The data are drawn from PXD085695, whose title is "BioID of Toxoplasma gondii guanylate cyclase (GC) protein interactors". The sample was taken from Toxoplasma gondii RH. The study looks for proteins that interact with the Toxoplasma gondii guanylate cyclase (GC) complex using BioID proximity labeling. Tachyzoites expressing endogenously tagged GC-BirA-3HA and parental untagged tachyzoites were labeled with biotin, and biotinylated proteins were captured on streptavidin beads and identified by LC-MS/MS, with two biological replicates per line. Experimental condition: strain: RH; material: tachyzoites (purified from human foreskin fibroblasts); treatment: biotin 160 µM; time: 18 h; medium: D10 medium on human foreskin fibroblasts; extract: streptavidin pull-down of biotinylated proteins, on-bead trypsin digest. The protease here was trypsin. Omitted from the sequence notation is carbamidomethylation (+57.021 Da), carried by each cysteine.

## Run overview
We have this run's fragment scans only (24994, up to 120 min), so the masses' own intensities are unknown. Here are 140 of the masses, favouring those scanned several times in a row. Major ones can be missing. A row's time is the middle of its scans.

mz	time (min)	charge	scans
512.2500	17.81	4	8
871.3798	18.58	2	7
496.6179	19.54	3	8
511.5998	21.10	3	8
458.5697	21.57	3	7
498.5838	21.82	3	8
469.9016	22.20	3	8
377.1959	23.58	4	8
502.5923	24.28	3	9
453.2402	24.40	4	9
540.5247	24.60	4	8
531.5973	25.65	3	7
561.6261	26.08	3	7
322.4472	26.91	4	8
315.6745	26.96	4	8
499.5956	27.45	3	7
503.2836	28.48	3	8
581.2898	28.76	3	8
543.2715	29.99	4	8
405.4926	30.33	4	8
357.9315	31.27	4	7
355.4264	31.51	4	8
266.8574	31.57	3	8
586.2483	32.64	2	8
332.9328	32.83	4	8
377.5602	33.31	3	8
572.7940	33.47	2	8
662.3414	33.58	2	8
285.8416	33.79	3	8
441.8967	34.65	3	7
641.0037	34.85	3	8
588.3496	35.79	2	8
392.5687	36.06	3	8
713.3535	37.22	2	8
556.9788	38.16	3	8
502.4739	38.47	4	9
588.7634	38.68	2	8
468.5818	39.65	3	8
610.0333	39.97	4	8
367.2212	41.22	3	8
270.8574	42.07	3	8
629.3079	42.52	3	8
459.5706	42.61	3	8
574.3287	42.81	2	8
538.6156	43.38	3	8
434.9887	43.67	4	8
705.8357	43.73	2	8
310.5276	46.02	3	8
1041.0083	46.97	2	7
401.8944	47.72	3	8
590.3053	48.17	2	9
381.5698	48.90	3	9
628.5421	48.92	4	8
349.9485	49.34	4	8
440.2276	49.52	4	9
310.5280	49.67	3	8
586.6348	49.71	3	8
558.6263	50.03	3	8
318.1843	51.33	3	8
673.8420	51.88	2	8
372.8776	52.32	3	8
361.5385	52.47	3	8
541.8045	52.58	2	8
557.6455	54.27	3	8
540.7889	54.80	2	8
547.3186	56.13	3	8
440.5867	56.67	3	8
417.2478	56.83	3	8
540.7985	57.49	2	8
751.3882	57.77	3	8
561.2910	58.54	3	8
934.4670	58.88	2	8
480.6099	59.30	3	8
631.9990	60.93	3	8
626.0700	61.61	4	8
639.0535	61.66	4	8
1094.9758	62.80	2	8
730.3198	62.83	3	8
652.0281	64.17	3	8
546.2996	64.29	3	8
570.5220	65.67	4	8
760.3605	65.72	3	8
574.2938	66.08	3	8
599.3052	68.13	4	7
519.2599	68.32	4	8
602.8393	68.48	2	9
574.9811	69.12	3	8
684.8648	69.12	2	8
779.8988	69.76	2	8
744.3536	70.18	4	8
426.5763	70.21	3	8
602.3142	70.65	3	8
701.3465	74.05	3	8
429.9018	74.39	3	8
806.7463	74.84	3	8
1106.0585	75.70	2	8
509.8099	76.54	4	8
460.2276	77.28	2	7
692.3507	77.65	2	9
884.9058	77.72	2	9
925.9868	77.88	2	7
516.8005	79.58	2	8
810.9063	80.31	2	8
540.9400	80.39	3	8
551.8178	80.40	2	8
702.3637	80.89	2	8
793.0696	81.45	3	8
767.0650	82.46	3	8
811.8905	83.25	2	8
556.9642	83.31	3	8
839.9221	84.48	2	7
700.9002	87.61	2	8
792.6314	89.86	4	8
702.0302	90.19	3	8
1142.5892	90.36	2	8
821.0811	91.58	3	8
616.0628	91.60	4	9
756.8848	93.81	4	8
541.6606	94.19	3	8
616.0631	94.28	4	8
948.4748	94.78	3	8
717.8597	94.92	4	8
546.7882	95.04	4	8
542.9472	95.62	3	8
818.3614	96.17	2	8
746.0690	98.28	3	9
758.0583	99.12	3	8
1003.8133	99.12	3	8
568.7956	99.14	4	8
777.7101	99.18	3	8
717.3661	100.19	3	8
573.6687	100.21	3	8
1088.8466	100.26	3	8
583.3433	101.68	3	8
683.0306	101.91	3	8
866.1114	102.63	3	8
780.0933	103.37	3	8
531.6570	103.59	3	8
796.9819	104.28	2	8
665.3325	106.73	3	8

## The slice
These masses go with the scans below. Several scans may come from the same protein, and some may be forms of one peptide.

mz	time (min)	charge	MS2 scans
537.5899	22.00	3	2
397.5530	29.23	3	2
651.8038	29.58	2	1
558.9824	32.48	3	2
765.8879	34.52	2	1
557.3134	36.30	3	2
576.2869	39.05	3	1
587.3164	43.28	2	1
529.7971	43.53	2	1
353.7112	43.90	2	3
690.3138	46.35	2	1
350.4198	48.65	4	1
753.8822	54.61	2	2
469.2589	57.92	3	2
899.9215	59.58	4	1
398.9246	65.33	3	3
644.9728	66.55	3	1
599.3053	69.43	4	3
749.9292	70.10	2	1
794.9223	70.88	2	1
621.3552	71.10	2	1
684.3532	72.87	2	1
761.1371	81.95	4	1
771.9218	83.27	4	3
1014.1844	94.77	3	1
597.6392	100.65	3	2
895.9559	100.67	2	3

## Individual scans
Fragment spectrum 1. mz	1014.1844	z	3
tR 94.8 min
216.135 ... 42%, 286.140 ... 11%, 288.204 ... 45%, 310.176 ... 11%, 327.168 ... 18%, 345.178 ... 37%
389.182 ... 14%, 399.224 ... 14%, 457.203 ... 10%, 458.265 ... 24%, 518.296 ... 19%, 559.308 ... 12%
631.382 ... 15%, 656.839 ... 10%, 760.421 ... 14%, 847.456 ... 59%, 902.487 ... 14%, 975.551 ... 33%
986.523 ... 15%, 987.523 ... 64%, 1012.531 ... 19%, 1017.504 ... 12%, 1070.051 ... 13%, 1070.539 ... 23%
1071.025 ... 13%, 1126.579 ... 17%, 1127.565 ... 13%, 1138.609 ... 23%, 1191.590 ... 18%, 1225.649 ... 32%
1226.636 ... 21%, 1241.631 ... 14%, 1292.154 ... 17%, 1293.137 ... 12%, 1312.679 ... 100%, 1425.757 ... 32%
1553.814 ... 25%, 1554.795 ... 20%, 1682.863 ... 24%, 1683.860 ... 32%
Peptide candidates:
  SKELTTEIDNNIEQISSYKSEITELR [99%]
Peak assignments:
* 288.20 = y2+
* 518.30 = y4+
* 631.38 = y5+
* 760.42 = y6+
* 847.46 = y7+
* 975.55 = y8+
* 1138.61 = y9+
* 1225.65 = y10+
* 1312.68 = y11+
* 656.84 = y11++
* 1425.76 = y12+
* 1553.81 = y13+
* 1682.86 = y14+
* 1012.53 = y17++
* 1070.05 = y18++
* 1126.58 = y19++
* 1241.63 = y21++
* 1292.15 = y22++
* 216.14 = b2+
* 345.18 = b3+
* 458.27 = b4+
* 559.31 = b5+
* 902.49 = b8+
* 1017.50 = b9+
* 327.17 = b3-H2O+
* 457.20 = int(IDNN)
* 1683.86 = y14+ isotope

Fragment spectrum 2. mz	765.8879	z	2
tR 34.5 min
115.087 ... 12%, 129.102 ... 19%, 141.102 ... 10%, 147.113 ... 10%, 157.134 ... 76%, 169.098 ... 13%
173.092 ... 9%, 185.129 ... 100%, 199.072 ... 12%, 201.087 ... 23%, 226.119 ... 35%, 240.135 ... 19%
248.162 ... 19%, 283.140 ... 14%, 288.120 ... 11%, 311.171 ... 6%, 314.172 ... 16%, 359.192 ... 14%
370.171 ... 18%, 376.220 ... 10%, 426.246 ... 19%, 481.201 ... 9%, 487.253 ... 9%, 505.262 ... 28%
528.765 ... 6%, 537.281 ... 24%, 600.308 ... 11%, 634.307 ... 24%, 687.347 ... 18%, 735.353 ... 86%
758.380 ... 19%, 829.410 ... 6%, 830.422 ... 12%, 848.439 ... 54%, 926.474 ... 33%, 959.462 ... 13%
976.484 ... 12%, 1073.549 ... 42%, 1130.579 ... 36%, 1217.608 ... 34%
Peptide candidates:
  LAESGPQLTEEQTK [99%]
Source protein: Putative transmembrane protein (BN1205_025230, V4Z655)
Peak assignments:
* 147.11 = y1+
* 248.16 = y2+
* 376.22 = y3+
* 505.26 = y4+
* 634.31 = y5+
* 735.35 = y6+
* 848.44 = y7+
* 1073.55 = y9+
* 537.28 = y9++
* 1130.58 = y10+
* 1217.61 = y11+
* 185.13 = b2+
* 314.17 = b3+
* 129.10 = y1-H2O+
* 359.19 = y3-NH3+
* 487.25 = y4-H2O+
* 830.42 = y7-H2O+
* 959.46 = y8-NH3+
* 528.77 = y9-NH3++
* 157.13 = a2+
* 173.09 = int(AE-CO)
* 201.09 = int(AE)
* 226.12 = int(PQ)
* 283.14 = int(GPQ)
* 288.12 = int(AES)
* 370.17 = int(SGPQ)

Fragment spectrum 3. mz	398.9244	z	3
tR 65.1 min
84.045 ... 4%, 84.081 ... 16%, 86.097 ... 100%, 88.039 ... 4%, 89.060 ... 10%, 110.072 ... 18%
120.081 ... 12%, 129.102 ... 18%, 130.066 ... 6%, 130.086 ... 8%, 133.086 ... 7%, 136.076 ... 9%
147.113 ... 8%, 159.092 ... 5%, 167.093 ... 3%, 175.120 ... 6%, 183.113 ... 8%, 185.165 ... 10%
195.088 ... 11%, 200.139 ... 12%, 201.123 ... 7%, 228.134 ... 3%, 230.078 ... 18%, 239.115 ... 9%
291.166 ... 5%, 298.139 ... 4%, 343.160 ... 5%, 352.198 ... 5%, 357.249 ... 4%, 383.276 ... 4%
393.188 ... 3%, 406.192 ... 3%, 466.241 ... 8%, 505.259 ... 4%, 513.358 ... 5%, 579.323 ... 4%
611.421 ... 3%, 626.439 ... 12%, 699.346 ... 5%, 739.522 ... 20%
Peptide candidates:
  LDNILLRPLK [99%]
Source protein: Pyridine nucleotide-disulfide oxidoreductase domain-containing protein (BN1205_040660, B6KNZ3)
Peak assignments:
* 147.11 = y1+
* 357.25 = y3+
* 513.36 = y4+
* 626.44 = y5+
* 739.52 = y6+
* 343.16 = b3+
* 129.10 = y1-H2O+
* 130.09 = y1-NH3+
* 201.12 = a2+
* 200.14 = int(NI-CO)
* 228.13 = int(NI)
* 230.08 = int(DN)
* 383.28 = int(LLR)
* 84.08 = imm. K-NH3
* 86.10 = imm. L/I
* 88.04 = imm. D

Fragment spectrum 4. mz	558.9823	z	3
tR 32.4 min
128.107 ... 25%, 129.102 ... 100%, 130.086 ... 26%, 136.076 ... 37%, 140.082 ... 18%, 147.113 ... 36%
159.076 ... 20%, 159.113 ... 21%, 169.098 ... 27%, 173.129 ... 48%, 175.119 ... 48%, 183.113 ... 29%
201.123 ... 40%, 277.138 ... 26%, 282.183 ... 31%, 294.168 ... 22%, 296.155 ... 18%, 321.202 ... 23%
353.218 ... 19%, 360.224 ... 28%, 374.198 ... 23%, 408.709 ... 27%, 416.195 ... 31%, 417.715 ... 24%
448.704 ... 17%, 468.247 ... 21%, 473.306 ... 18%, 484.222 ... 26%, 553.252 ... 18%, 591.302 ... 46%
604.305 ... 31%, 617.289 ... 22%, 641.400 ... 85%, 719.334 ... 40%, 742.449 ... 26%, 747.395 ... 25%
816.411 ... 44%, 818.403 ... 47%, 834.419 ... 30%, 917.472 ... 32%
Peptide candidates:
  HRPAEVGSVTPAIAAAK [99%]
Source protein: Uncharacterized protein (BN1205_083710, B9QE54)
Peak assignments:
* 147.11 = y1+
* 360.22 = y4+
* 473.31 = y5+
* 641.40 = y7+
* 321.20 = y7++
* 742.45 = y8+
* 294.17 = b2+
* 591.30 = b5+
* 296.16 = b5++
* 747.40 = b7+
* 374.20 = b7++
* 834.42 = b8+
* 417.72 = b8++
* 129.10 = y1-H2O+
* 130.09 = y1-NH3+
* 201.12 = y2-NH3+
* 277.14 = b2-NH3+
* 816.41 = b8-H2O+
* 408.71 = b8-H2O++
* 169.10 = int(PA)
* 282.18 = int(PAI)
* 353.22 = int(PAIA)

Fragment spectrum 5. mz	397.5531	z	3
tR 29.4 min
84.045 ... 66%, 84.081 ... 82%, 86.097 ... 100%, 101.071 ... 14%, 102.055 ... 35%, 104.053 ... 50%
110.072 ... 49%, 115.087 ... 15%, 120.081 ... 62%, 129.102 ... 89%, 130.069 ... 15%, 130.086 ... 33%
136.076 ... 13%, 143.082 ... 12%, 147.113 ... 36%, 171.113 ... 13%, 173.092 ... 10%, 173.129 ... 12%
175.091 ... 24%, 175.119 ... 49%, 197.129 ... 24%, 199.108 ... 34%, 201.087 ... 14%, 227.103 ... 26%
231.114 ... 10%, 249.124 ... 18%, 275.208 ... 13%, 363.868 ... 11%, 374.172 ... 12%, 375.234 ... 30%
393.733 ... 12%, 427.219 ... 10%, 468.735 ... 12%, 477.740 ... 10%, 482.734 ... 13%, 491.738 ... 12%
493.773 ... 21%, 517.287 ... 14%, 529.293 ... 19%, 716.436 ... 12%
Peptide candidates:
  TPEFAEQIKK [90%]
Source protein: Alba 2 (BN1205_071020, B9PQI5)
Peak assignments:
* 147.11 = y1+
* 275.21 = y2+
* 716.44 = y6+
* 363.87 = y9+++
* 199.11 = b2+
* 129.10 = y1-H2O+
* 130.09 = y1-NH3+
* 171.11 = a2+
* 374.17 = int(PEF)
* 84.05 = imm. E-H2O
* 84.08 = imm. K-NH3
* 86.10 = imm. L/I
* 101.07 = imm. Q
* 102.06 = imm. E
* 120.08 = imm. F

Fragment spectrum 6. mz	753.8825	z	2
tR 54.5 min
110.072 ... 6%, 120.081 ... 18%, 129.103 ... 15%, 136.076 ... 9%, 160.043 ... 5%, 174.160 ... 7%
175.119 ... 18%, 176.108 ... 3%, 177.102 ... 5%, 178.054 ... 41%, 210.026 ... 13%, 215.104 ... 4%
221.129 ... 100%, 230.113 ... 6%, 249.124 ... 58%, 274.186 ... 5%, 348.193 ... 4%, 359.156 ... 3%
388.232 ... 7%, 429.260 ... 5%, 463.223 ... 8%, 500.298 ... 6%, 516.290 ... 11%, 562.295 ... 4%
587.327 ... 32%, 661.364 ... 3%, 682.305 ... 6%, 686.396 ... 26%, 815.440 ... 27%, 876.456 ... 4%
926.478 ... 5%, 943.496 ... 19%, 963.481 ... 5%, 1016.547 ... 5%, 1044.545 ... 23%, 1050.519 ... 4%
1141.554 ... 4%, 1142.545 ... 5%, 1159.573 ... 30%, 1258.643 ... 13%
Peptide candidates:
  TFVDTQEVAQNVR [99%]
Source protein: Putative transmembrane protein (BN1205_025230, V4Z655)
Peak assignments:
* 175.12 = y1+
* 274.19 = y2+
* 388.23 = y3+
* 516.29 = y4+
* 587.33 = y5+
* 686.40 = y6+
* 815.44 = y7+
* 943.50 = y8+
* 1044.55 = y9+
* 1159.57 = y10+
* 1258.64 = y11+
* 249.12 = b2+
* 348.19 = b3+
* 463.22 = b4+
* 926.48 = y8-NH3+
* 1141.55 = y10-H2O+
* 1142.55 = y10-NH3+
* 221.13 = a2+
* 215.10 = int(VD)
* 230.11 = int(TQ)
* 359.16 = int(TQE)
* 120.08 = imm. F

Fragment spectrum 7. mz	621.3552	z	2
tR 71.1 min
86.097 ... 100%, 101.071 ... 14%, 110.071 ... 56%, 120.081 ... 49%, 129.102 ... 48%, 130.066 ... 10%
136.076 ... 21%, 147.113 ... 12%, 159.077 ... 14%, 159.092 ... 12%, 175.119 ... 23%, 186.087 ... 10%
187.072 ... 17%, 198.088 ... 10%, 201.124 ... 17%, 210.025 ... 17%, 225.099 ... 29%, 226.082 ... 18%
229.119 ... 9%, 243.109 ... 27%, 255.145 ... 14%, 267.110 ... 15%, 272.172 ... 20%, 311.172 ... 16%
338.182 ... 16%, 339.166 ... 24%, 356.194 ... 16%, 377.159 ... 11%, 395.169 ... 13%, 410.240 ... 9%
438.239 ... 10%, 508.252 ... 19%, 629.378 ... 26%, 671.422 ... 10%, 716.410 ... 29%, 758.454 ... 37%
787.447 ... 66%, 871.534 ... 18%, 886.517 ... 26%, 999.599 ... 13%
Peptide candidates:
  QNLVASPFIPR [99%]
Source protein: C2 domain-containing protein (TGRH88_035780, A0A7J6K7L0)
Peak assignments:
* 175.12 = y1+
* 272.17 = y2+
* 629.38 = y5+
* 716.41 = y6+
* 787.45 = y7+
* 886.52 = y8+
* 999.60 = y9+
* 243.11 = b2+
* 356.19 = b3+
* 255.15 = y2-NH3+
* 225.10 = b2-H2O+
* 226.08 = b2-NH3+
* 338.18 = b3-H2O+
* 339.17 = b3-NH3+
* 438.24 = b4-NH3+
* 101.07 = a1+
* 159.08 = int(AS)
* 86.10 = imm. L/I
* 120.08 = imm. F

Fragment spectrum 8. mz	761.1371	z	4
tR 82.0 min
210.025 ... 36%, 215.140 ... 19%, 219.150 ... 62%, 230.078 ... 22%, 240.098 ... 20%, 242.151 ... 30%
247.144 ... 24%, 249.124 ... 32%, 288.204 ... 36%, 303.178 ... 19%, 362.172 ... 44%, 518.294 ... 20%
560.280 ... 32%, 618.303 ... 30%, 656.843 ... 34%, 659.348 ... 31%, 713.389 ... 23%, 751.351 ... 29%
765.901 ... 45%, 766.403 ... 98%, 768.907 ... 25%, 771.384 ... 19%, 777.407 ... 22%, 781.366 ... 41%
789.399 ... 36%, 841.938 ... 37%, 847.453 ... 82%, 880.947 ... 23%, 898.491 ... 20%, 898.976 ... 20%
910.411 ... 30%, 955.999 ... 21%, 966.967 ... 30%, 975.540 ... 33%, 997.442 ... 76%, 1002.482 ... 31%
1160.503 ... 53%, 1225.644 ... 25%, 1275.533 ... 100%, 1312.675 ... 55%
Relative to scan 1, the neutral mass is about 0.99 Da heavier. Recurring here: scan 1's y2+, y4+, y7+, y8+, y10+, y11+ and y11++.
Peptide candidates:
  SKELTTEIDNN[Deamidated]IEQISSYKSEITELR [65%]
  SKELTTEIDN[Deamidated]NIEQISSYKSEITELR [20%]
These differ only in where the modification sits.
Peak assignments for the leading candidate:
* 288.20 = y2+
* 518.29 = y4+
* 847.45 = y7+
* 975.54 = y8+
* 1225.64 = y10+
* 1312.68 = y11+
* 656.84 = y11++
* 713.39 = y12++
* 777.41 = y13++
* 841.94 = y14++
* 956.00 = y16++
* 789.40 = b7+
* 768.91 = y13-NH3++
* 771.38 = b7-H2O+

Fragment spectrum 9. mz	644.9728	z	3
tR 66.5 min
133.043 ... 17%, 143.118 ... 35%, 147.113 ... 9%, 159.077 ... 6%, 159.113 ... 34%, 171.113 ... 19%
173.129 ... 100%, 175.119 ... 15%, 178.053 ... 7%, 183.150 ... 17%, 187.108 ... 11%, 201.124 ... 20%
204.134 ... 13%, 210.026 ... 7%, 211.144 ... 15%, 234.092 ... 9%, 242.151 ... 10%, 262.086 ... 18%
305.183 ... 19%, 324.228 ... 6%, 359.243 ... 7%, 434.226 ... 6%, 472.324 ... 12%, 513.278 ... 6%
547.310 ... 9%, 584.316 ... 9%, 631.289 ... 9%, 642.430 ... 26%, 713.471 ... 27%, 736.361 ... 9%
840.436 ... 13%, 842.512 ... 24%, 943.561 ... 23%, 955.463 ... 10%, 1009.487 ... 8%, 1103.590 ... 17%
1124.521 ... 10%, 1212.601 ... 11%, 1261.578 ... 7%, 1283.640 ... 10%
Peptide candidates:
  TVTCPLHDAEFDLETGK [99%]
Source protein: Pyridine nucleotide-disulfide oxidoreductase domain-containing protein (BN1205_040660, B6KNZ3)
Peak assignments:
* 147.11 = y1+
* 204.13 = y2+
* 305.18 = y3+
* 434.23 = y4+
* 547.31 = y5+
* 1009.49 = y9+
* 1261.58 = y11+
* 631.29 = y11++
* 736.36 = y13++
* 201.12 = b2+
* 187.11 = y2-NH3+
* 173.13 = a2+
* 133.04 = imm. C(cam)
Looks chimeric with: GLASPLLAGSLDGAQASAHAK, 3+, precursor 645.68. Ions: b2+ 171.11, b3+ 242.15, y5+ 513.28, y6+ 584.32, y9+ 840.44, y10+ 955.46, y13+ 1212.60, y14+ 1283.64

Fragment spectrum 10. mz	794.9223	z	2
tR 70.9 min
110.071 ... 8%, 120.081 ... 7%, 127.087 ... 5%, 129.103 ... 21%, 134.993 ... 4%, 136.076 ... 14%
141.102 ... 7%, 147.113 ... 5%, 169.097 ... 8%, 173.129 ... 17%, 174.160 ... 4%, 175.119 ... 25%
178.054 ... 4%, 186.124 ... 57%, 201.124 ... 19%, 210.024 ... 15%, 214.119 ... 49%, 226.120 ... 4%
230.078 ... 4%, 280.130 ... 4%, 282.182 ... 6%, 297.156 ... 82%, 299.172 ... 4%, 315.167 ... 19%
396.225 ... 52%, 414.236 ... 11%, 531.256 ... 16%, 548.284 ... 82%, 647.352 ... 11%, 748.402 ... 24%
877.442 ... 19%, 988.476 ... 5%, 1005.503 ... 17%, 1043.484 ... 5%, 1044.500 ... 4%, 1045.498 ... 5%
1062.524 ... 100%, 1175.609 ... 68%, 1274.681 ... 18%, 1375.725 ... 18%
Peptide candidates:
  NVTVIGQETVPFER [99%]
Source protein: Pyridine nucleotide-disulfide oxidoreductase domain-containing protein (BN1205_040660, B6KNZ3)
Peak assignments:
* 175.12 = y1+
* 548.28 = y4+
* 647.35 = y5+
* 748.40 = y6+
* 877.44 = y7+
* 1005.50 = y8+
* 1062.52 = y9+
* 1175.61 = y10+
* 1274.68 = y11+
* 1375.73 = y12+
* 214.12 = b2+
* 315.17 = b3+
* 414.24 = b4+
* 531.26 = y4-NH3+
* 988.48 = y8-NH3+
* 1045.50 = y9-NH3+
* 297.16 = b3-H2O+
* 396.23 = b4-H2O+
* 186.12 = a2+
* 173.13 = int(VT-CO)
* 201.12 = int(VT)
* 299.17 = int(IGQ)
* 120.08 = imm. F

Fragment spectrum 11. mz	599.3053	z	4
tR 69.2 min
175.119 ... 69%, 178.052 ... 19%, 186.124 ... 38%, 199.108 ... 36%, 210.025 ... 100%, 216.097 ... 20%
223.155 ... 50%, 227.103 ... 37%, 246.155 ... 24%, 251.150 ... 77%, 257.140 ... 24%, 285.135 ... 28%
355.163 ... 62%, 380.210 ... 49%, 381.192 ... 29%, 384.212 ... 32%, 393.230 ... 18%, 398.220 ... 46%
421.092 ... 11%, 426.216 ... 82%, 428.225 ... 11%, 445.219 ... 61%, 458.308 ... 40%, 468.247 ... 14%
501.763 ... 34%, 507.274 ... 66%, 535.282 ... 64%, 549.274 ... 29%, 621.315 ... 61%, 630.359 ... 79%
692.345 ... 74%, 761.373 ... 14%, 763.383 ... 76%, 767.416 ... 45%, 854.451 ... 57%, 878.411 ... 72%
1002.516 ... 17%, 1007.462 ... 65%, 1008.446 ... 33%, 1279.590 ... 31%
Peptide candidates:
  HLFHPEQLISGKEDAANNFAR [99%]
Source protein: Tubulin alpha chain (P10873)
Peak assignments:
* 175.12 = y1+
* 246.16 = y2+
* 393.23 = y3+
* 507.27 = y4+
* 621.32 = y5+
* 692.35 = y6+
* 763.38 = y7+
* 878.41 = y8+
* 1007.46 = y9+
* 1279.59 = y12+
* 251.15 = b2+
* 398.22 = b3+
* 535.28 = b4+
* 761.37 = b6+
* 381.19 = b6++
* 445.22 = b7++
* 1002.52 = b8+
* 501.76 = b8++
* 380.21 = b3-H2O+
* 223.16 = a2+
* 186.12 = int(GK)
* 199.11 = int(PE-CO)
* 227.10 = int(PE)
* 257.14 = int(FH-CO)
* 285.14 = int(FH)
* 355.16 = int(PEQ)
* 468.25 = int(PEQL)

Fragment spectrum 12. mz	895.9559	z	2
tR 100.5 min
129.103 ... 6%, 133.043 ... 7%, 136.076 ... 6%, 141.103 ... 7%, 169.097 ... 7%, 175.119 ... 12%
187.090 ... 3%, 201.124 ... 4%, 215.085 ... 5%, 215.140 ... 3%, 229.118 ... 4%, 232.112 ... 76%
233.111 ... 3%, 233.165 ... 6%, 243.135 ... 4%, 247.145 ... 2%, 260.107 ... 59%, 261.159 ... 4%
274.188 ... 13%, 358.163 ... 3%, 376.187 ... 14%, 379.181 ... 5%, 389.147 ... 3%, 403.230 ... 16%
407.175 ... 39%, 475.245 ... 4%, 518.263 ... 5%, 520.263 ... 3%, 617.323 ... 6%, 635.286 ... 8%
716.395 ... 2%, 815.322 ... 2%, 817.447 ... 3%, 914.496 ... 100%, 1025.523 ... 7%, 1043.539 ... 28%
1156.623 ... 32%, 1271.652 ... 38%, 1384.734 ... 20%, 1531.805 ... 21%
Peptide candidates:
  CVFLDLEPTVVDEVR [99%]
Source protein: Tubulin alpha chain (P10873)
Peak assignments:
* 175.12 = y1+
* 274.19 = y2+
* 403.23 = y3+
* 518.26 = y4+
* 617.32 = y5+
* 716.40 = y6+
* 817.45 = y7+
* 914.50 = y8+
* 1043.54 = y9+
* 1156.62 = y10+
* 1271.65 = y11+
* 1384.73 = y12+
* 1531.81 = y13+
* 260.11 = b2+
* 407.18 = b3+
* 520.26 = b4+
* 635.29 = b5+
* 1025.52 = y9-H2O+
* 133.04 = a1+
* 232.11 = a2+
* 379.18 = a3+
* 201.12 = int(TV)
* 215.14 = int(LE-CO)
* 229.12 = int(LD)
* 233.17 = int(FL-CO)
* 243.14 = int(LE)
* 247.15 = int(VF)
* 261.16 = int(FL)
* 358.16 = int(DLE)
* 376.19 = int(FLD)

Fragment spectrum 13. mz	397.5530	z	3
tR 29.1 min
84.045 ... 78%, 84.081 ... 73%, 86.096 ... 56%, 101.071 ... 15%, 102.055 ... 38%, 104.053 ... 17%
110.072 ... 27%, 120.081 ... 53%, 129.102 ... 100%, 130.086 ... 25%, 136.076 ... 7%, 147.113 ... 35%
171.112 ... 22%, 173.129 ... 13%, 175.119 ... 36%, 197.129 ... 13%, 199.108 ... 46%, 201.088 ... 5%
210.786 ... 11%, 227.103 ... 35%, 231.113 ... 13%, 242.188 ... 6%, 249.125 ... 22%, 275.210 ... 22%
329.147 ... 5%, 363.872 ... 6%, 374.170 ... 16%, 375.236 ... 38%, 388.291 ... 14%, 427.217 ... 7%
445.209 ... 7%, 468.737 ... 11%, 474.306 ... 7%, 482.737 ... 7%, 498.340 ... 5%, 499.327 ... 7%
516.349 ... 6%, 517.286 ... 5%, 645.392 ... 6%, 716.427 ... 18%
Same precursor as scan 5 and at about the same time. The peaks in common include that scan's b2+, y1+, y2+ and y6+.
Peptide candidates:
  TPEFAEQIKK [99%]
Source protein: Alba 2 (BN1205_071020, B9PQI5)
Peak assignments:
* 147.11 = y1+
* 275.21 = y2+
* 388.29 = y3+
* 516.35 = y4+
* 645.39 = y5+
* 716.43 = y6+
* 199.11 = b2+
* 129.10 = y1-H2O+
* 130.09 = y1-NH3+
* 498.34 = y4-H2O+
* 499.33 = y4-NH3+
* 171.11 = a2+
* 329.15 = int(AEQ)
* 374.17 = int(PEF)
* 445.21 = int(PEFA)
* 84.05 = imm. E-H2O
* 84.08 = imm. K-NH3
* 86.10 = imm. L/I
* 101.07 = imm. Q
* 102.06 = imm. E
* 120.08 = imm. F

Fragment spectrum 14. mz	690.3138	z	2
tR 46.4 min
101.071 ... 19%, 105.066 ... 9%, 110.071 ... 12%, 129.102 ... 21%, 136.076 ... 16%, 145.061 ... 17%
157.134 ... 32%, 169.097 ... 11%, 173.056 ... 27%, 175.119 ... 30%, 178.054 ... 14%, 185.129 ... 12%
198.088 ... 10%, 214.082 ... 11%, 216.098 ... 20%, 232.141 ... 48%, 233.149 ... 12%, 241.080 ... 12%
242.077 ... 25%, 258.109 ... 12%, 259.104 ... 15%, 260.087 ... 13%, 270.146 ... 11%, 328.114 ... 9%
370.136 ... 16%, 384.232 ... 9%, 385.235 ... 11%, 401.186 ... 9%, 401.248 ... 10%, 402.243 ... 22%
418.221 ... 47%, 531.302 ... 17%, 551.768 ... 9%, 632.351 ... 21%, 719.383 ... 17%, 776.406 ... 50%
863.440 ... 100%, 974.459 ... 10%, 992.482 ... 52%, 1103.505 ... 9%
Peptide candidates:
  DGSQESGSTLWGR [99%]
Source protein: GDT1 family protein (TGVEG_319550, V5B1Q2)
Peak assignments:
* 175.12 = y1+
* 232.14 = y2+
* 418.22 = y3+
* 531.30 = y4+
* 632.35 = y5+
* 719.38 = y6+
* 776.41 = y7+
* 863.44 = y8+
* 992.48 = y9+
* 173.06 = b2+
* 260.09 = b3+
* 1103.51 = y10-NH3+
* 551.77 = y10-H2O++
* 242.08 = b3-H2O+
* 370.14 = b4-H2O+
* 145.06 = a2+
* 198.09 = int(SQ-H2O)
* 216.10 = int(SQ)
* 258.11 = int(QE)
* 101.07 = imm. Q

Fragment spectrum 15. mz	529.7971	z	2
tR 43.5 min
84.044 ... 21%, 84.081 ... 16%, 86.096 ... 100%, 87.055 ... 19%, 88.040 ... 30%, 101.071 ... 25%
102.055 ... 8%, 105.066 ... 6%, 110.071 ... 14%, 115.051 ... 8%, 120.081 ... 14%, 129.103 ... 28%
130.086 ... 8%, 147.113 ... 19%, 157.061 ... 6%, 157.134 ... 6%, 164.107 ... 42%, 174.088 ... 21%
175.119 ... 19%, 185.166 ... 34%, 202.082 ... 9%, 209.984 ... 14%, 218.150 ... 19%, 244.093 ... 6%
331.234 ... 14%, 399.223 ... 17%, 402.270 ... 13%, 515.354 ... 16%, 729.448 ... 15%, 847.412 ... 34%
Peptide candidates:
  NSQDVLAIAK [99%]
Source protein: Pyridine nucleotide-disulfide oxidoreductase domain-containing protein (BN1205_040660, B6KNZ3)
Peak assignments:
* 147.11 = y1+
* 218.15 = y2+
* 331.23 = y3+
* 402.27 = y4+
* 515.35 = y5+
* 729.45 = y7+
* 202.08 = b2+
* 129.10 = y1-H2O+
* 130.09 = y1-NH3+
* 87.06 = a1+
* 174.09 = a2+
* 244.09 = int(QD)
* 399.22 = int(DVLA)
* 84.04 = imm. Q-NH3
* 84.08 = imm. K-NH3
* 86.10 = imm. L/I
* 88.04 = imm. D
* 101.07 = imm. Q

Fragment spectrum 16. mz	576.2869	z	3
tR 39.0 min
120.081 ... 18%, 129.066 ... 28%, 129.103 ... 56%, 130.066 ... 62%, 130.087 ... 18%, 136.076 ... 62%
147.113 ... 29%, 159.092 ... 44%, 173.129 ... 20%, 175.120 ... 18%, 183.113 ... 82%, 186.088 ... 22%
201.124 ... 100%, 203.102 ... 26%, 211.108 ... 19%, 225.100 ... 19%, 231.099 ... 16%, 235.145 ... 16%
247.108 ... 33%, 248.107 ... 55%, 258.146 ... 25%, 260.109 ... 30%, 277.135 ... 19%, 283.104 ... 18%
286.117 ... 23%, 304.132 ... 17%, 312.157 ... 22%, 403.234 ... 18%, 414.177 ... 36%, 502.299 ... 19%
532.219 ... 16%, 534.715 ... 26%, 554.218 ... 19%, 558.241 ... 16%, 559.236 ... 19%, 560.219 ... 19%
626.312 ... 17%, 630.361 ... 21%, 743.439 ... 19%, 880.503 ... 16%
Peptide candidates:
  EVTEQMEHLQVQQK [90%]
Source protein: Putative elongation factor Tu (TGRH88_006630, A0A7J6KD18)
Peak assignments:
* 147.11 = y1+
* 403.23 = y3+
* 502.30 = y4+
* 630.36 = y5+
* 743.44 = y6+
* 880.50 = y7+
* 129.10 = y1-H2O+
* 130.09 = y1-NH3+
* 258.15 = y2-NH3+
* 626.31 = y10-NH3++
* 211.11 = b2-H2O+
* 312.16 = b3-H2O+
* 201.12 = a2+

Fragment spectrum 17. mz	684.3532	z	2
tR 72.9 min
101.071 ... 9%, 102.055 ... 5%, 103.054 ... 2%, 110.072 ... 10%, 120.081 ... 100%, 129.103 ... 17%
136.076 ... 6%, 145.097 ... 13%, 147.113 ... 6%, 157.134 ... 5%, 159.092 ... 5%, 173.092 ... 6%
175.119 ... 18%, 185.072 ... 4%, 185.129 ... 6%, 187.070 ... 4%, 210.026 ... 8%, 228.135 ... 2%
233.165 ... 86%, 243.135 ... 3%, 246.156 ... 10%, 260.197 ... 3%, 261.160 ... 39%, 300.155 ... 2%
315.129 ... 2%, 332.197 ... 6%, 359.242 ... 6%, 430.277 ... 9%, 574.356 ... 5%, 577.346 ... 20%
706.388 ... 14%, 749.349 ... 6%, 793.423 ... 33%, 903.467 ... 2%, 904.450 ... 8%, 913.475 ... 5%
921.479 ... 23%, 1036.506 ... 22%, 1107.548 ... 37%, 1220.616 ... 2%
Peptide candidates:
  FLADQSEFALAR [99%]
Source protein: Pyridine nucleotide-disulfide oxidoreductase domain-containing protein (BN1205_040660, B6KNZ3)
Peak assignments:
* 175.12 = y1+
* 246.16 = y2+
* 359.24 = y3+
* 430.28 = y4+
* 577.35 = y5+
* 706.39 = y6+
* 793.42 = y7+
* 921.48 = y8+
* 1036.51 = y9+
* 1107.55 = y10+
* 261.16 = b2+
* 332.20 = b3+
* 903.47 = y8-H2O+
* 904.45 = y8-NH3+
* 233.17 = a2+
* 157.13 = int(LA-CO)
* 185.13 = int(LA)
* 187.07 = int(AD)
* 300.16 = int(LAD)
* 315.13 = int(ADQ)
* 101.07 = imm. Q
* 102.06 = imm. E
* 120.08 = imm. F

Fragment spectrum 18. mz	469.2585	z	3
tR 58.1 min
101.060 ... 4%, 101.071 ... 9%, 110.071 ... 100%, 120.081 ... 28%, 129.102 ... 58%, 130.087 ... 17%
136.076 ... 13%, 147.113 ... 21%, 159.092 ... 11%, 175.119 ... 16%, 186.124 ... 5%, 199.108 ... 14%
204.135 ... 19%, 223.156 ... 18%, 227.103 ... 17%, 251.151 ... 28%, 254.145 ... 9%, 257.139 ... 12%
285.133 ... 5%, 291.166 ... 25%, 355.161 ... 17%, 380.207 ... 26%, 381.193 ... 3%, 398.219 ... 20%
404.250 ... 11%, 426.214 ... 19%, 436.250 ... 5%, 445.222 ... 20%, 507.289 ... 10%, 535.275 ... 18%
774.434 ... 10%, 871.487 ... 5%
Compared with scan 11, this peptide measures about 988.44 Da lighter. Shared peaks include scan 11's b2+, b3+, b4+, b6++ and b7++.
Peptide candidates:
  HLFHPEQLISGK [99%]
Source protein: Tubulin alpha chain (P10873)
Peak assignments:
* 147.11 = y1+
* 204.14 = y2+
* 291.17 = y3+
* 404.25 = y4+
* 774.43 = y7+
* 871.49 = y8+
* 436.25 = y8++
* 251.15 = b2+
* 398.22 = b3+
* 535.28 = b4+
* 381.19 = b6++
* 445.22 = b7++
* 129.10 = y1-H2O+
* 130.09 = y1-NH3+
* 186.12 = y2-H2O+
* 380.21 = b3-H2O+
* 223.16 = a2+
* 199.11 = int(PE-CO)
* 227.10 = int(PE)
* 257.14 = int(FH-CO)
* 285.13 = int(FH)
* 355.16 = int(PEQ)
* 101.07 = imm. Q
* 110.07 = imm. H
* 120.08 = imm. F

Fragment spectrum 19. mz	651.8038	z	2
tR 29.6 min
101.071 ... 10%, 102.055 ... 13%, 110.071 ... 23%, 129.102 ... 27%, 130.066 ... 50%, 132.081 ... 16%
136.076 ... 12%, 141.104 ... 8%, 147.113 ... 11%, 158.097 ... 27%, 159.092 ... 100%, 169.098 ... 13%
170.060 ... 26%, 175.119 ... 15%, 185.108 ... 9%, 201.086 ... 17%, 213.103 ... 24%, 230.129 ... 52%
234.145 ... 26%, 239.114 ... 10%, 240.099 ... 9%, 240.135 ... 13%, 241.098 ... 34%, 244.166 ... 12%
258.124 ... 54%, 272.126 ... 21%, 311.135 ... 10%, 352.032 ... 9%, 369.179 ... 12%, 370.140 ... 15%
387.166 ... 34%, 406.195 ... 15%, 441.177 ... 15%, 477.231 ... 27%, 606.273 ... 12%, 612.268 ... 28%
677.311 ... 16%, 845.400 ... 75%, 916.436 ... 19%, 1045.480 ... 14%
Peptide candidates:
  WAEAPAAEAGDSK [99%]
Source protein: Protein phosphatase methylesterase 1 (BN1205_072710, B9PLT5)
Peak assignments:
* 147.11 = y1+
* 234.15 = y2+
* 406.20 = y4+
* 477.23 = y5+
* 606.27 = y6+
* 677.31 = y7+
* 845.40 = y9+
* 916.44 = y10+
* 1045.48 = y11+
* 258.12 = b2+
* 387.17 = b3+
* 129.10 = y1-H2O+
* 230.13 = a2+
* 141.10 = int(AP-CO)
* 169.10 = int(AP)
* 201.09 = int(AE)
* 240.14 = int(APA)
* 272.13 = int(AEA)
* 369.18 = int(AEAP)
* 102.06 = imm. E
* 159.09 = imm. W

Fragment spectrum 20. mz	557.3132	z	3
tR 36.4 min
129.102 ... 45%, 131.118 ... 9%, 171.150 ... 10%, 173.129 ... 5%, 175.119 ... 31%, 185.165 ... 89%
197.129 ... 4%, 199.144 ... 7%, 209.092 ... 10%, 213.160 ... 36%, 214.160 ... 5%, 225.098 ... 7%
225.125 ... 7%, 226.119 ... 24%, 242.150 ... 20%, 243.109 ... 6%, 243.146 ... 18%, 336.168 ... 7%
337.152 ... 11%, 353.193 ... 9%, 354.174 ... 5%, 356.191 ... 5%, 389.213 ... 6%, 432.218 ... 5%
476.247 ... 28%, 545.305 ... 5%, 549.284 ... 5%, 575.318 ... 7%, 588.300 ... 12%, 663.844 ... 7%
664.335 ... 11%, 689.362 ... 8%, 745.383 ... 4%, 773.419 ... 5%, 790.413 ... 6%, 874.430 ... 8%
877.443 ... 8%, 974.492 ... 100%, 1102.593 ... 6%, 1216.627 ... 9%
Peptide candidates:
  LVIQNKPSTNVSVDR [99%]
Source protein: Uncharacterized protein (BN1205_083710, B9QE54)
Peak assignments:
* 175.12 = y1+
* 389.21 = y3+
* 476.25 = y4+
* 575.32 = y5+
* 689.36 = y6+
* 790.41 = y7+
* 877.44 = y8+
* 974.49 = y9+
* 1102.59 = y10+
* 1216.63 = y11+
* 213.16 = b2+
* 663.84 = y12-H2O++
* 664.34 = y12-NH3++
* 185.17 = a2+
* 242.15 = int(IQ)
* 243.11 = int(QN)
* 243.15 = int(NK)
* 356.19 = int(IQN)

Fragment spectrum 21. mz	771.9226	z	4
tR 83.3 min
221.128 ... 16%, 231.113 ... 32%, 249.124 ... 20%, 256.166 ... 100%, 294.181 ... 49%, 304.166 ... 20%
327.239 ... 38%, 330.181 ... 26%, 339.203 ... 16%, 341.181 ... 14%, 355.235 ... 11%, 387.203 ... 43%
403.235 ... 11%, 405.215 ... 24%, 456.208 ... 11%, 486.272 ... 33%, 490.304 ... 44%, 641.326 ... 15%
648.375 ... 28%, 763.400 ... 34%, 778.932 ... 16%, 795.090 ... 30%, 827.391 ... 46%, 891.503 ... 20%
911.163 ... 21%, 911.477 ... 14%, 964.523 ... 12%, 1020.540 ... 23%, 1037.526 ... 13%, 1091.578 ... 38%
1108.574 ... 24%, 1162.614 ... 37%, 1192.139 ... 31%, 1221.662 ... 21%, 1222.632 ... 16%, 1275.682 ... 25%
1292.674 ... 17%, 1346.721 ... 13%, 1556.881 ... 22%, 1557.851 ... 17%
Peptide candidates: unknown

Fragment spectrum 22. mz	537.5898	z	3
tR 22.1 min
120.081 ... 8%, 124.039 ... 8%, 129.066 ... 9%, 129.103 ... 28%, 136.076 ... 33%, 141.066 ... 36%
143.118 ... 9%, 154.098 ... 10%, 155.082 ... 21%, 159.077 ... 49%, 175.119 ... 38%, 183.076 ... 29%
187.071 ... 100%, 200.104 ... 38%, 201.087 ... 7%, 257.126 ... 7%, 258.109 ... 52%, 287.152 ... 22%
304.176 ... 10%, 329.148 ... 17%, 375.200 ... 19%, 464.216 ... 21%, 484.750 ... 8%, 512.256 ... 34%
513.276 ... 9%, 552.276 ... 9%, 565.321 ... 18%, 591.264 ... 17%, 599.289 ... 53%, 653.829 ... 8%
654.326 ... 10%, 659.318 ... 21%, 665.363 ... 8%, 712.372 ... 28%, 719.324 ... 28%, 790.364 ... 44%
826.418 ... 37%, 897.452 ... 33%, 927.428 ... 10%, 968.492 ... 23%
Peptide candidates:
  GEAQAGEAANLSHAER [99%]
Source protein: C2 domain-containing protein (TGRH88_035780, A0A7J6K7L0)
Peak assignments:
* 175.12 = y1+
* 375.20 = y3+
* 512.26 = y4+
* 599.29 = y5+
* 712.37 = y6+
* 826.42 = y7+
* 897.45 = y8+
* 968.49 = y9+
* 484.75 = y9++
* 187.07 = b2+
* 258.11 = b3+
* 159.08 = a2+
* 129.07 = int(AG)
* 183.08 = int(EA-H2O)
* 201.09 = int(EA)
* 257.13 = int(QAG)
* 329.15 = int(EAQ)
Looks chimeric with: QAAVEALHAQCQQR, 3+, precursor 537.27. Ions: b2+ 200.10, y4+ 591.26, y5+ 719.32, y6+ 790.36, y7+ 927.43

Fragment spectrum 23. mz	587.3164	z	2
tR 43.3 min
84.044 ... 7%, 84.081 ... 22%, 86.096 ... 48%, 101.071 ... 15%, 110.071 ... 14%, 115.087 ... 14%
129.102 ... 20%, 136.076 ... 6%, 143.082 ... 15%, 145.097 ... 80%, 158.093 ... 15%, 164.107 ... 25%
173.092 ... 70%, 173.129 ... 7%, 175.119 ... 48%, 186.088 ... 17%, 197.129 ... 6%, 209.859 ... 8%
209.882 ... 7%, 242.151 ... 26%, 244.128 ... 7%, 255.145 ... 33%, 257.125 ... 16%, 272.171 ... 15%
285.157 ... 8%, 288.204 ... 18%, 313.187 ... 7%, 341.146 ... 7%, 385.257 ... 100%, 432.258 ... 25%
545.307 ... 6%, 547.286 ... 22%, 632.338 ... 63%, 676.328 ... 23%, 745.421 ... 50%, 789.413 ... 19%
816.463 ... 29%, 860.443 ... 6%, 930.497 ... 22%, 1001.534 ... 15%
Peptide candidates:
  TAANALSQELR [99%]
Source protein: C2 domain-containing protein (TGRH88_035780, A0A7J6K7L0)
Peak assignments:
* 175.12 = y1+
* 288.20 = y2+
* 545.31 = y4+
* 632.34 = y5+
* 745.42 = y6+
* 816.46 = y7+
* 930.50 = y8+
* 1001.53 = y9+
* 173.09 = b2+
* 244.13 = b3+
* 158.09 = y1-NH3+
* 341.15 = b4-NH3+
* 145.10 = a2+
* 115.09 = int(AA-CO)
* 143.08 = int(AA)
* 186.09 = int(AN)
* 257.13 = int(AAN)
* 84.04 = imm. E-H2O
* 86.10 = imm. L/I
* 101.07 = imm. Q

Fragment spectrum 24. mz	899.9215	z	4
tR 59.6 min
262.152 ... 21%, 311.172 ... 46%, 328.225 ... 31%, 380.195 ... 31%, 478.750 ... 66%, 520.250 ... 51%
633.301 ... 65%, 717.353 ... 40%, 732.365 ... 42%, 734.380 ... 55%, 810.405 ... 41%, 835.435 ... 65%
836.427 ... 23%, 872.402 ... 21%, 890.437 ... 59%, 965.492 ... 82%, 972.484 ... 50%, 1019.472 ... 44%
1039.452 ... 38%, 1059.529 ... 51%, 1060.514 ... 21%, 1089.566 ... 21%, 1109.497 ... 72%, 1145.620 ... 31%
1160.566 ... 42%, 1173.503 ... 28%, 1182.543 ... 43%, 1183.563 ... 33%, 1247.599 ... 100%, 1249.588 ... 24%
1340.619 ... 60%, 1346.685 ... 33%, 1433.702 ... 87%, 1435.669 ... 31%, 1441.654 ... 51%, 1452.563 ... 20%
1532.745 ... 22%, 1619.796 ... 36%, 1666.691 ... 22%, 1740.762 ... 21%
Peptide candidates: unidentified
Seems to contain ions of: TLLEGEESRM[Oxidation]SGECAPNVSVSVSTSHTTISGGGSR, 4+, precursor 899.67. Ions: y2+ 262.15, b3+ 328.23, y6+ 520.25, y8+ 734.38, y10+ 972.48, y12+ 1160.57, y13+ 1247.60, y15+ 1433.70, y17+ 1619.80

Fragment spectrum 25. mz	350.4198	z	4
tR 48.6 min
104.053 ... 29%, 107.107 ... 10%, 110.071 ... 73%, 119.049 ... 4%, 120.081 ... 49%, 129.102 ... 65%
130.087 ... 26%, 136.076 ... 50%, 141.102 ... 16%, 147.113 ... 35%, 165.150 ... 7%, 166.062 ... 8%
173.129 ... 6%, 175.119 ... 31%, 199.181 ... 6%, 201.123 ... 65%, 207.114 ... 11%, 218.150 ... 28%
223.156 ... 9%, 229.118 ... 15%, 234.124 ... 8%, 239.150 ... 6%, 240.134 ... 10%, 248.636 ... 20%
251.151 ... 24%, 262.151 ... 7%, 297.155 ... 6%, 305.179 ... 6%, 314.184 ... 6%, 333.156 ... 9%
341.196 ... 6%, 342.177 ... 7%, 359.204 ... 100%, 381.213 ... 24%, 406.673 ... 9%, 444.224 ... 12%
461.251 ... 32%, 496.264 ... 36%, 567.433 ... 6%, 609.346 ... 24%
Peptide candidates:
  MDHKFDLMYAK [90%]
Source protein: Tubulin alpha chain (P10873)
Peak assignments:
* 147.11 = y1+
* 218.15 = y2+
* 381.21 = y3+
* 444.22 = y7++
* 129.10 = y1-H2O+
* 130.09 = y1-NH3+
* 201.12 = y2-NH3+
* 229.12 = int(DL)
* 104.05 = imm. M
* 110.07 = imm. H
* 120.08 = imm. F
* 136.08 = imm. Y
Looks chimeric with: KQFGVDILHPSR, 4+, precursor 349.95. Ions: y1+ 175.12, y2+ 262.15, y3+ 359.20, b4+ 461.25, y4+ 496.26, y5+ 609.35

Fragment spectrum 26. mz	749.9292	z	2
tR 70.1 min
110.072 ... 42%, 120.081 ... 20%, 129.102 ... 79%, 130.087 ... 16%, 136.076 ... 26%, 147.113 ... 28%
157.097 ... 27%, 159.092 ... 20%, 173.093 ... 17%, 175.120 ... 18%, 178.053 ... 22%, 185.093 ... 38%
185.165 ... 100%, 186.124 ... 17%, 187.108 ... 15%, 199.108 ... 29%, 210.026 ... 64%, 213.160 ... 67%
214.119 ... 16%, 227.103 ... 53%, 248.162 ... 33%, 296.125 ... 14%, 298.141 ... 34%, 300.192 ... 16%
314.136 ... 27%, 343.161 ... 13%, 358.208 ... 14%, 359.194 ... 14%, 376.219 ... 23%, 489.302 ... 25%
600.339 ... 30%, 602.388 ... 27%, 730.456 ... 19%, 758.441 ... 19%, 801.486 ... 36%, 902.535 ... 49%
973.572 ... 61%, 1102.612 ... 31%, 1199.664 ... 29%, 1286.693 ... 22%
Peptide candidates:
  LVSPEATAQLLQTK [99%]
Source protein: C2 domain-containing protein (TGRH88_035780, A0A7J6K7L0)
Peak assignments:
* 147.11 = y1+
* 248.16 = y2+
* 376.22 = y3+
* 489.30 = y4+
* 602.39 = y5+
* 730.46 = y6+
* 801.49 = y7+
* 902.54 = y8+
* 973.57 = y9+
* 1102.61 = y10+
* 1199.66 = y11+
* 600.34 = y11++
* 1286.69 = y12+
* 213.16 = b2+
* 300.19 = b3+
* 129.10 = y1-H2O+
* 130.09 = y1-NH3+
* 358.21 = y3-H2O+
* 359.19 = y3-NH3+
* 185.17 = a2+
* 157.10 = int(SP-CO)
* 173.09 = int(AT)
* 185.09 = int(SP)
* 187.11 = int(VS)
* 199.11 = int(PE-CO)
* 227.10 = int(PE)
* 296.13 = int(SPE-H2O)
* 298.14 = int(PEA)
* 314.14 = int(SPE)

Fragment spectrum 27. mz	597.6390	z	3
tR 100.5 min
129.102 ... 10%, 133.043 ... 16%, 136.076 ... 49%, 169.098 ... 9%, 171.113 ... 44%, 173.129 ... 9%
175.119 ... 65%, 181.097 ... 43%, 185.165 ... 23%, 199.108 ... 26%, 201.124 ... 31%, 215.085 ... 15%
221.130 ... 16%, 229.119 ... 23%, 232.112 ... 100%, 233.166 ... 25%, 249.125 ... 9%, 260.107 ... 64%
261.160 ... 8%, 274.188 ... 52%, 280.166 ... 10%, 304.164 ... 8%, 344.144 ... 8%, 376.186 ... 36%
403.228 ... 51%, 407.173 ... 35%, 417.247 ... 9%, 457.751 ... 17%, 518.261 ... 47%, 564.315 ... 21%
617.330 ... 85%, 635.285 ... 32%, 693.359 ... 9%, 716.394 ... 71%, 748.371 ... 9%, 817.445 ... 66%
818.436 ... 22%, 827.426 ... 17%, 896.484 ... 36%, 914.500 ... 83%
The same neutral mass as scan 12, in a different charge state and at about the same time. Shared peaks include that scan's y1+, y2+, y3+, y4+, y5+, y6+, y7+ and y8+.
Peptide candidates:
  CVFLDLEPTVVDEVR [99%]
Source protein: Tubulin alpha chain (P10873)
Peak assignments:
* 175.12 = y1+
* 274.19 = y2+
* 403.23 = y3+
* 518.26 = y4+
* 617.33 = y5+
* 716.39 = y6+
* 817.45 = y7+
* 914.50 = y8+
* 457.75 = y8++
* 260.11 = b2+
* 407.17 = b3+
* 635.29 = b5+
* 748.37 = b6+
* 896.48 = y8-H2O+
* 133.04 = a1+
* 232.11 = a2+
* 171.11 = int(PT-CO)
* 173.13 = int(TV-CO)
* 181.10 = int(PT-H2O)
* 199.11 = int(PT)
* 201.12 = int(TV)
* 229.12 = int(LD)
* 233.17 = int(FL-CO)
* 261.16 = int(FL)
* 344.14 = int(VDE)
* 376.19 = int(FLD)

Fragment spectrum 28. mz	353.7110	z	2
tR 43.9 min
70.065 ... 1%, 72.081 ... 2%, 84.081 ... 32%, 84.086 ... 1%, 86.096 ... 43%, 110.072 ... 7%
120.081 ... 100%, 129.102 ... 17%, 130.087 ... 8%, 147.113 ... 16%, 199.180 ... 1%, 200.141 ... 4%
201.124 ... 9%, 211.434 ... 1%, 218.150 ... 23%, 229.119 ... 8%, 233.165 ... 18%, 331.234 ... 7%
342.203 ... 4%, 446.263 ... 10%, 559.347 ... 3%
Peptide candidates: not identified

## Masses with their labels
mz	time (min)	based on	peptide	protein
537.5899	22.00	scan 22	GEAQAGEAANLSHAER	C2 domain-containing protein (A0A7J6K7L0)
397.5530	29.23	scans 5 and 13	TPEFAEQIKK	Alba 2 (B9PQI5)
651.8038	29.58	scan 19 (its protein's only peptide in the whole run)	WAEAPAAEAGDSK	Protein phosphatase methylesterase 1 (B9PLT5) (rests on one peptide)
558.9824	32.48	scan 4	HRPAEVGSVTPAIAAAK	Uncharacterized protein (B9QE54)
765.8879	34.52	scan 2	LAESGPQLTEEQTK	Putative transmembrane protein (V4Z655)
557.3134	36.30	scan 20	LVIQNKPSTNVSVDR	Uncharacterized protein (B9QE54)
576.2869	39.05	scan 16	EVTEQMEHLQVQQK	Putative elongation factor Tu (A0A7J6KD18)
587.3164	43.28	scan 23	TAANALSQELR	C2 domain-containing protein (A0A7J6K7L0)
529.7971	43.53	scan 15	NSQDVLAIAK	Pyridine nucleotide-disulfide oxidoreductase domain-containing protein (B6KNZ3)
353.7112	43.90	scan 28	unknown	-
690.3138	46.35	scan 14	DGSQESGSTLWGR	GDT1 family protein (V5B1Q2)
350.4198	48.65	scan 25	MDHKFDLMYAK	Tubulin alpha chain (P10873)
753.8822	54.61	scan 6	TFVDTQEVAQNVR	Putative transmembrane protein (V4Z655)
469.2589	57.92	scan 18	HLFHPEQLISGK	Tubulin alpha chain (P10873)
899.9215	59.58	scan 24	unknown	-
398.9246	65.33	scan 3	LDNILLRPLK	Pyridine nucleotide-disulfide oxidoreductase domain-containing protein (B6KNZ3)
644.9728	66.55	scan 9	TVTCPLHDAEFDLETGK	Pyridine nucleotide-disulfide oxidoreductase domain-containing protein (B6KNZ3)
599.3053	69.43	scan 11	HLFHPEQLISGKEDAANNFAR	Tubulin alpha chain (P10873)
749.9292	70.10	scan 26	LVSPEATAQLLQTK	C2 domain-containing protein (A0A7J6K7L0)
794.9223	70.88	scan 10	NVTVIGQETVPFER	Pyridine nucleotide-disulfide oxidoreductase domain-containing protein (B6KNZ3)
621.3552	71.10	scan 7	QNLVASPFIPR	C2 domain-containing protein (A0A7J6K7L0)
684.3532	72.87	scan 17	FLADQSEFALAR	Pyridine nucleotide-disulfide oxidoreductase domain-containing protein (B6KNZ3)
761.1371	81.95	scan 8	SKELTTEIDNN[Deamidated]IEQISSYKSEITELR (site uncertain)	-
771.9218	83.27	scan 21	unknown	-
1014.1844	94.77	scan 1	SKELTTEIDNNIEQISSYKSEITELR	-
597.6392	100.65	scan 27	CVFLDLEPTVVDEVR	Tubulin alpha chain (P10873)
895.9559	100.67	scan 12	CVFLDLEPTVVDEVR	Tubulin alpha chain (P10873)

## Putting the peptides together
- Scans 2 and 6: 2 peptides of Putative transmembrane protein (BN1205_025230, V4Z655). These scans cover residues 537-563 of its 1254 residues.
- Scans 3, 9, 10, 15 and 17: 5 peptides of Pyridine nucleotide-disulfide oxidoreductase domain-containing protein (BN1205_040660, B6KNZ3). These scans cover residues 170-186, 285-294, 407-420, 485-496 and 643-652 of its 664 residues.
- Scans 4 and 20: 2 peptides of Uncharacterized protein (BN1205_083710, B9QE54). These scans cover residues 38-54 and 61-75 of its 232 residues.
- Scans 7, 22, 23 and 26: 4 peptides of C2 domain-containing protein (TGRH88_035780, A0A7J6K7L0). These scans cover residues 48-58, 121-136, 280-293 and 727-737 of its 739 residues.
- Scans 11, 12, 18, 25 and 27: 4 peptides of Tubulin alpha chain (P10873). These scans cover residues 65-79, 85-105 and 391-401 of its 453 residues.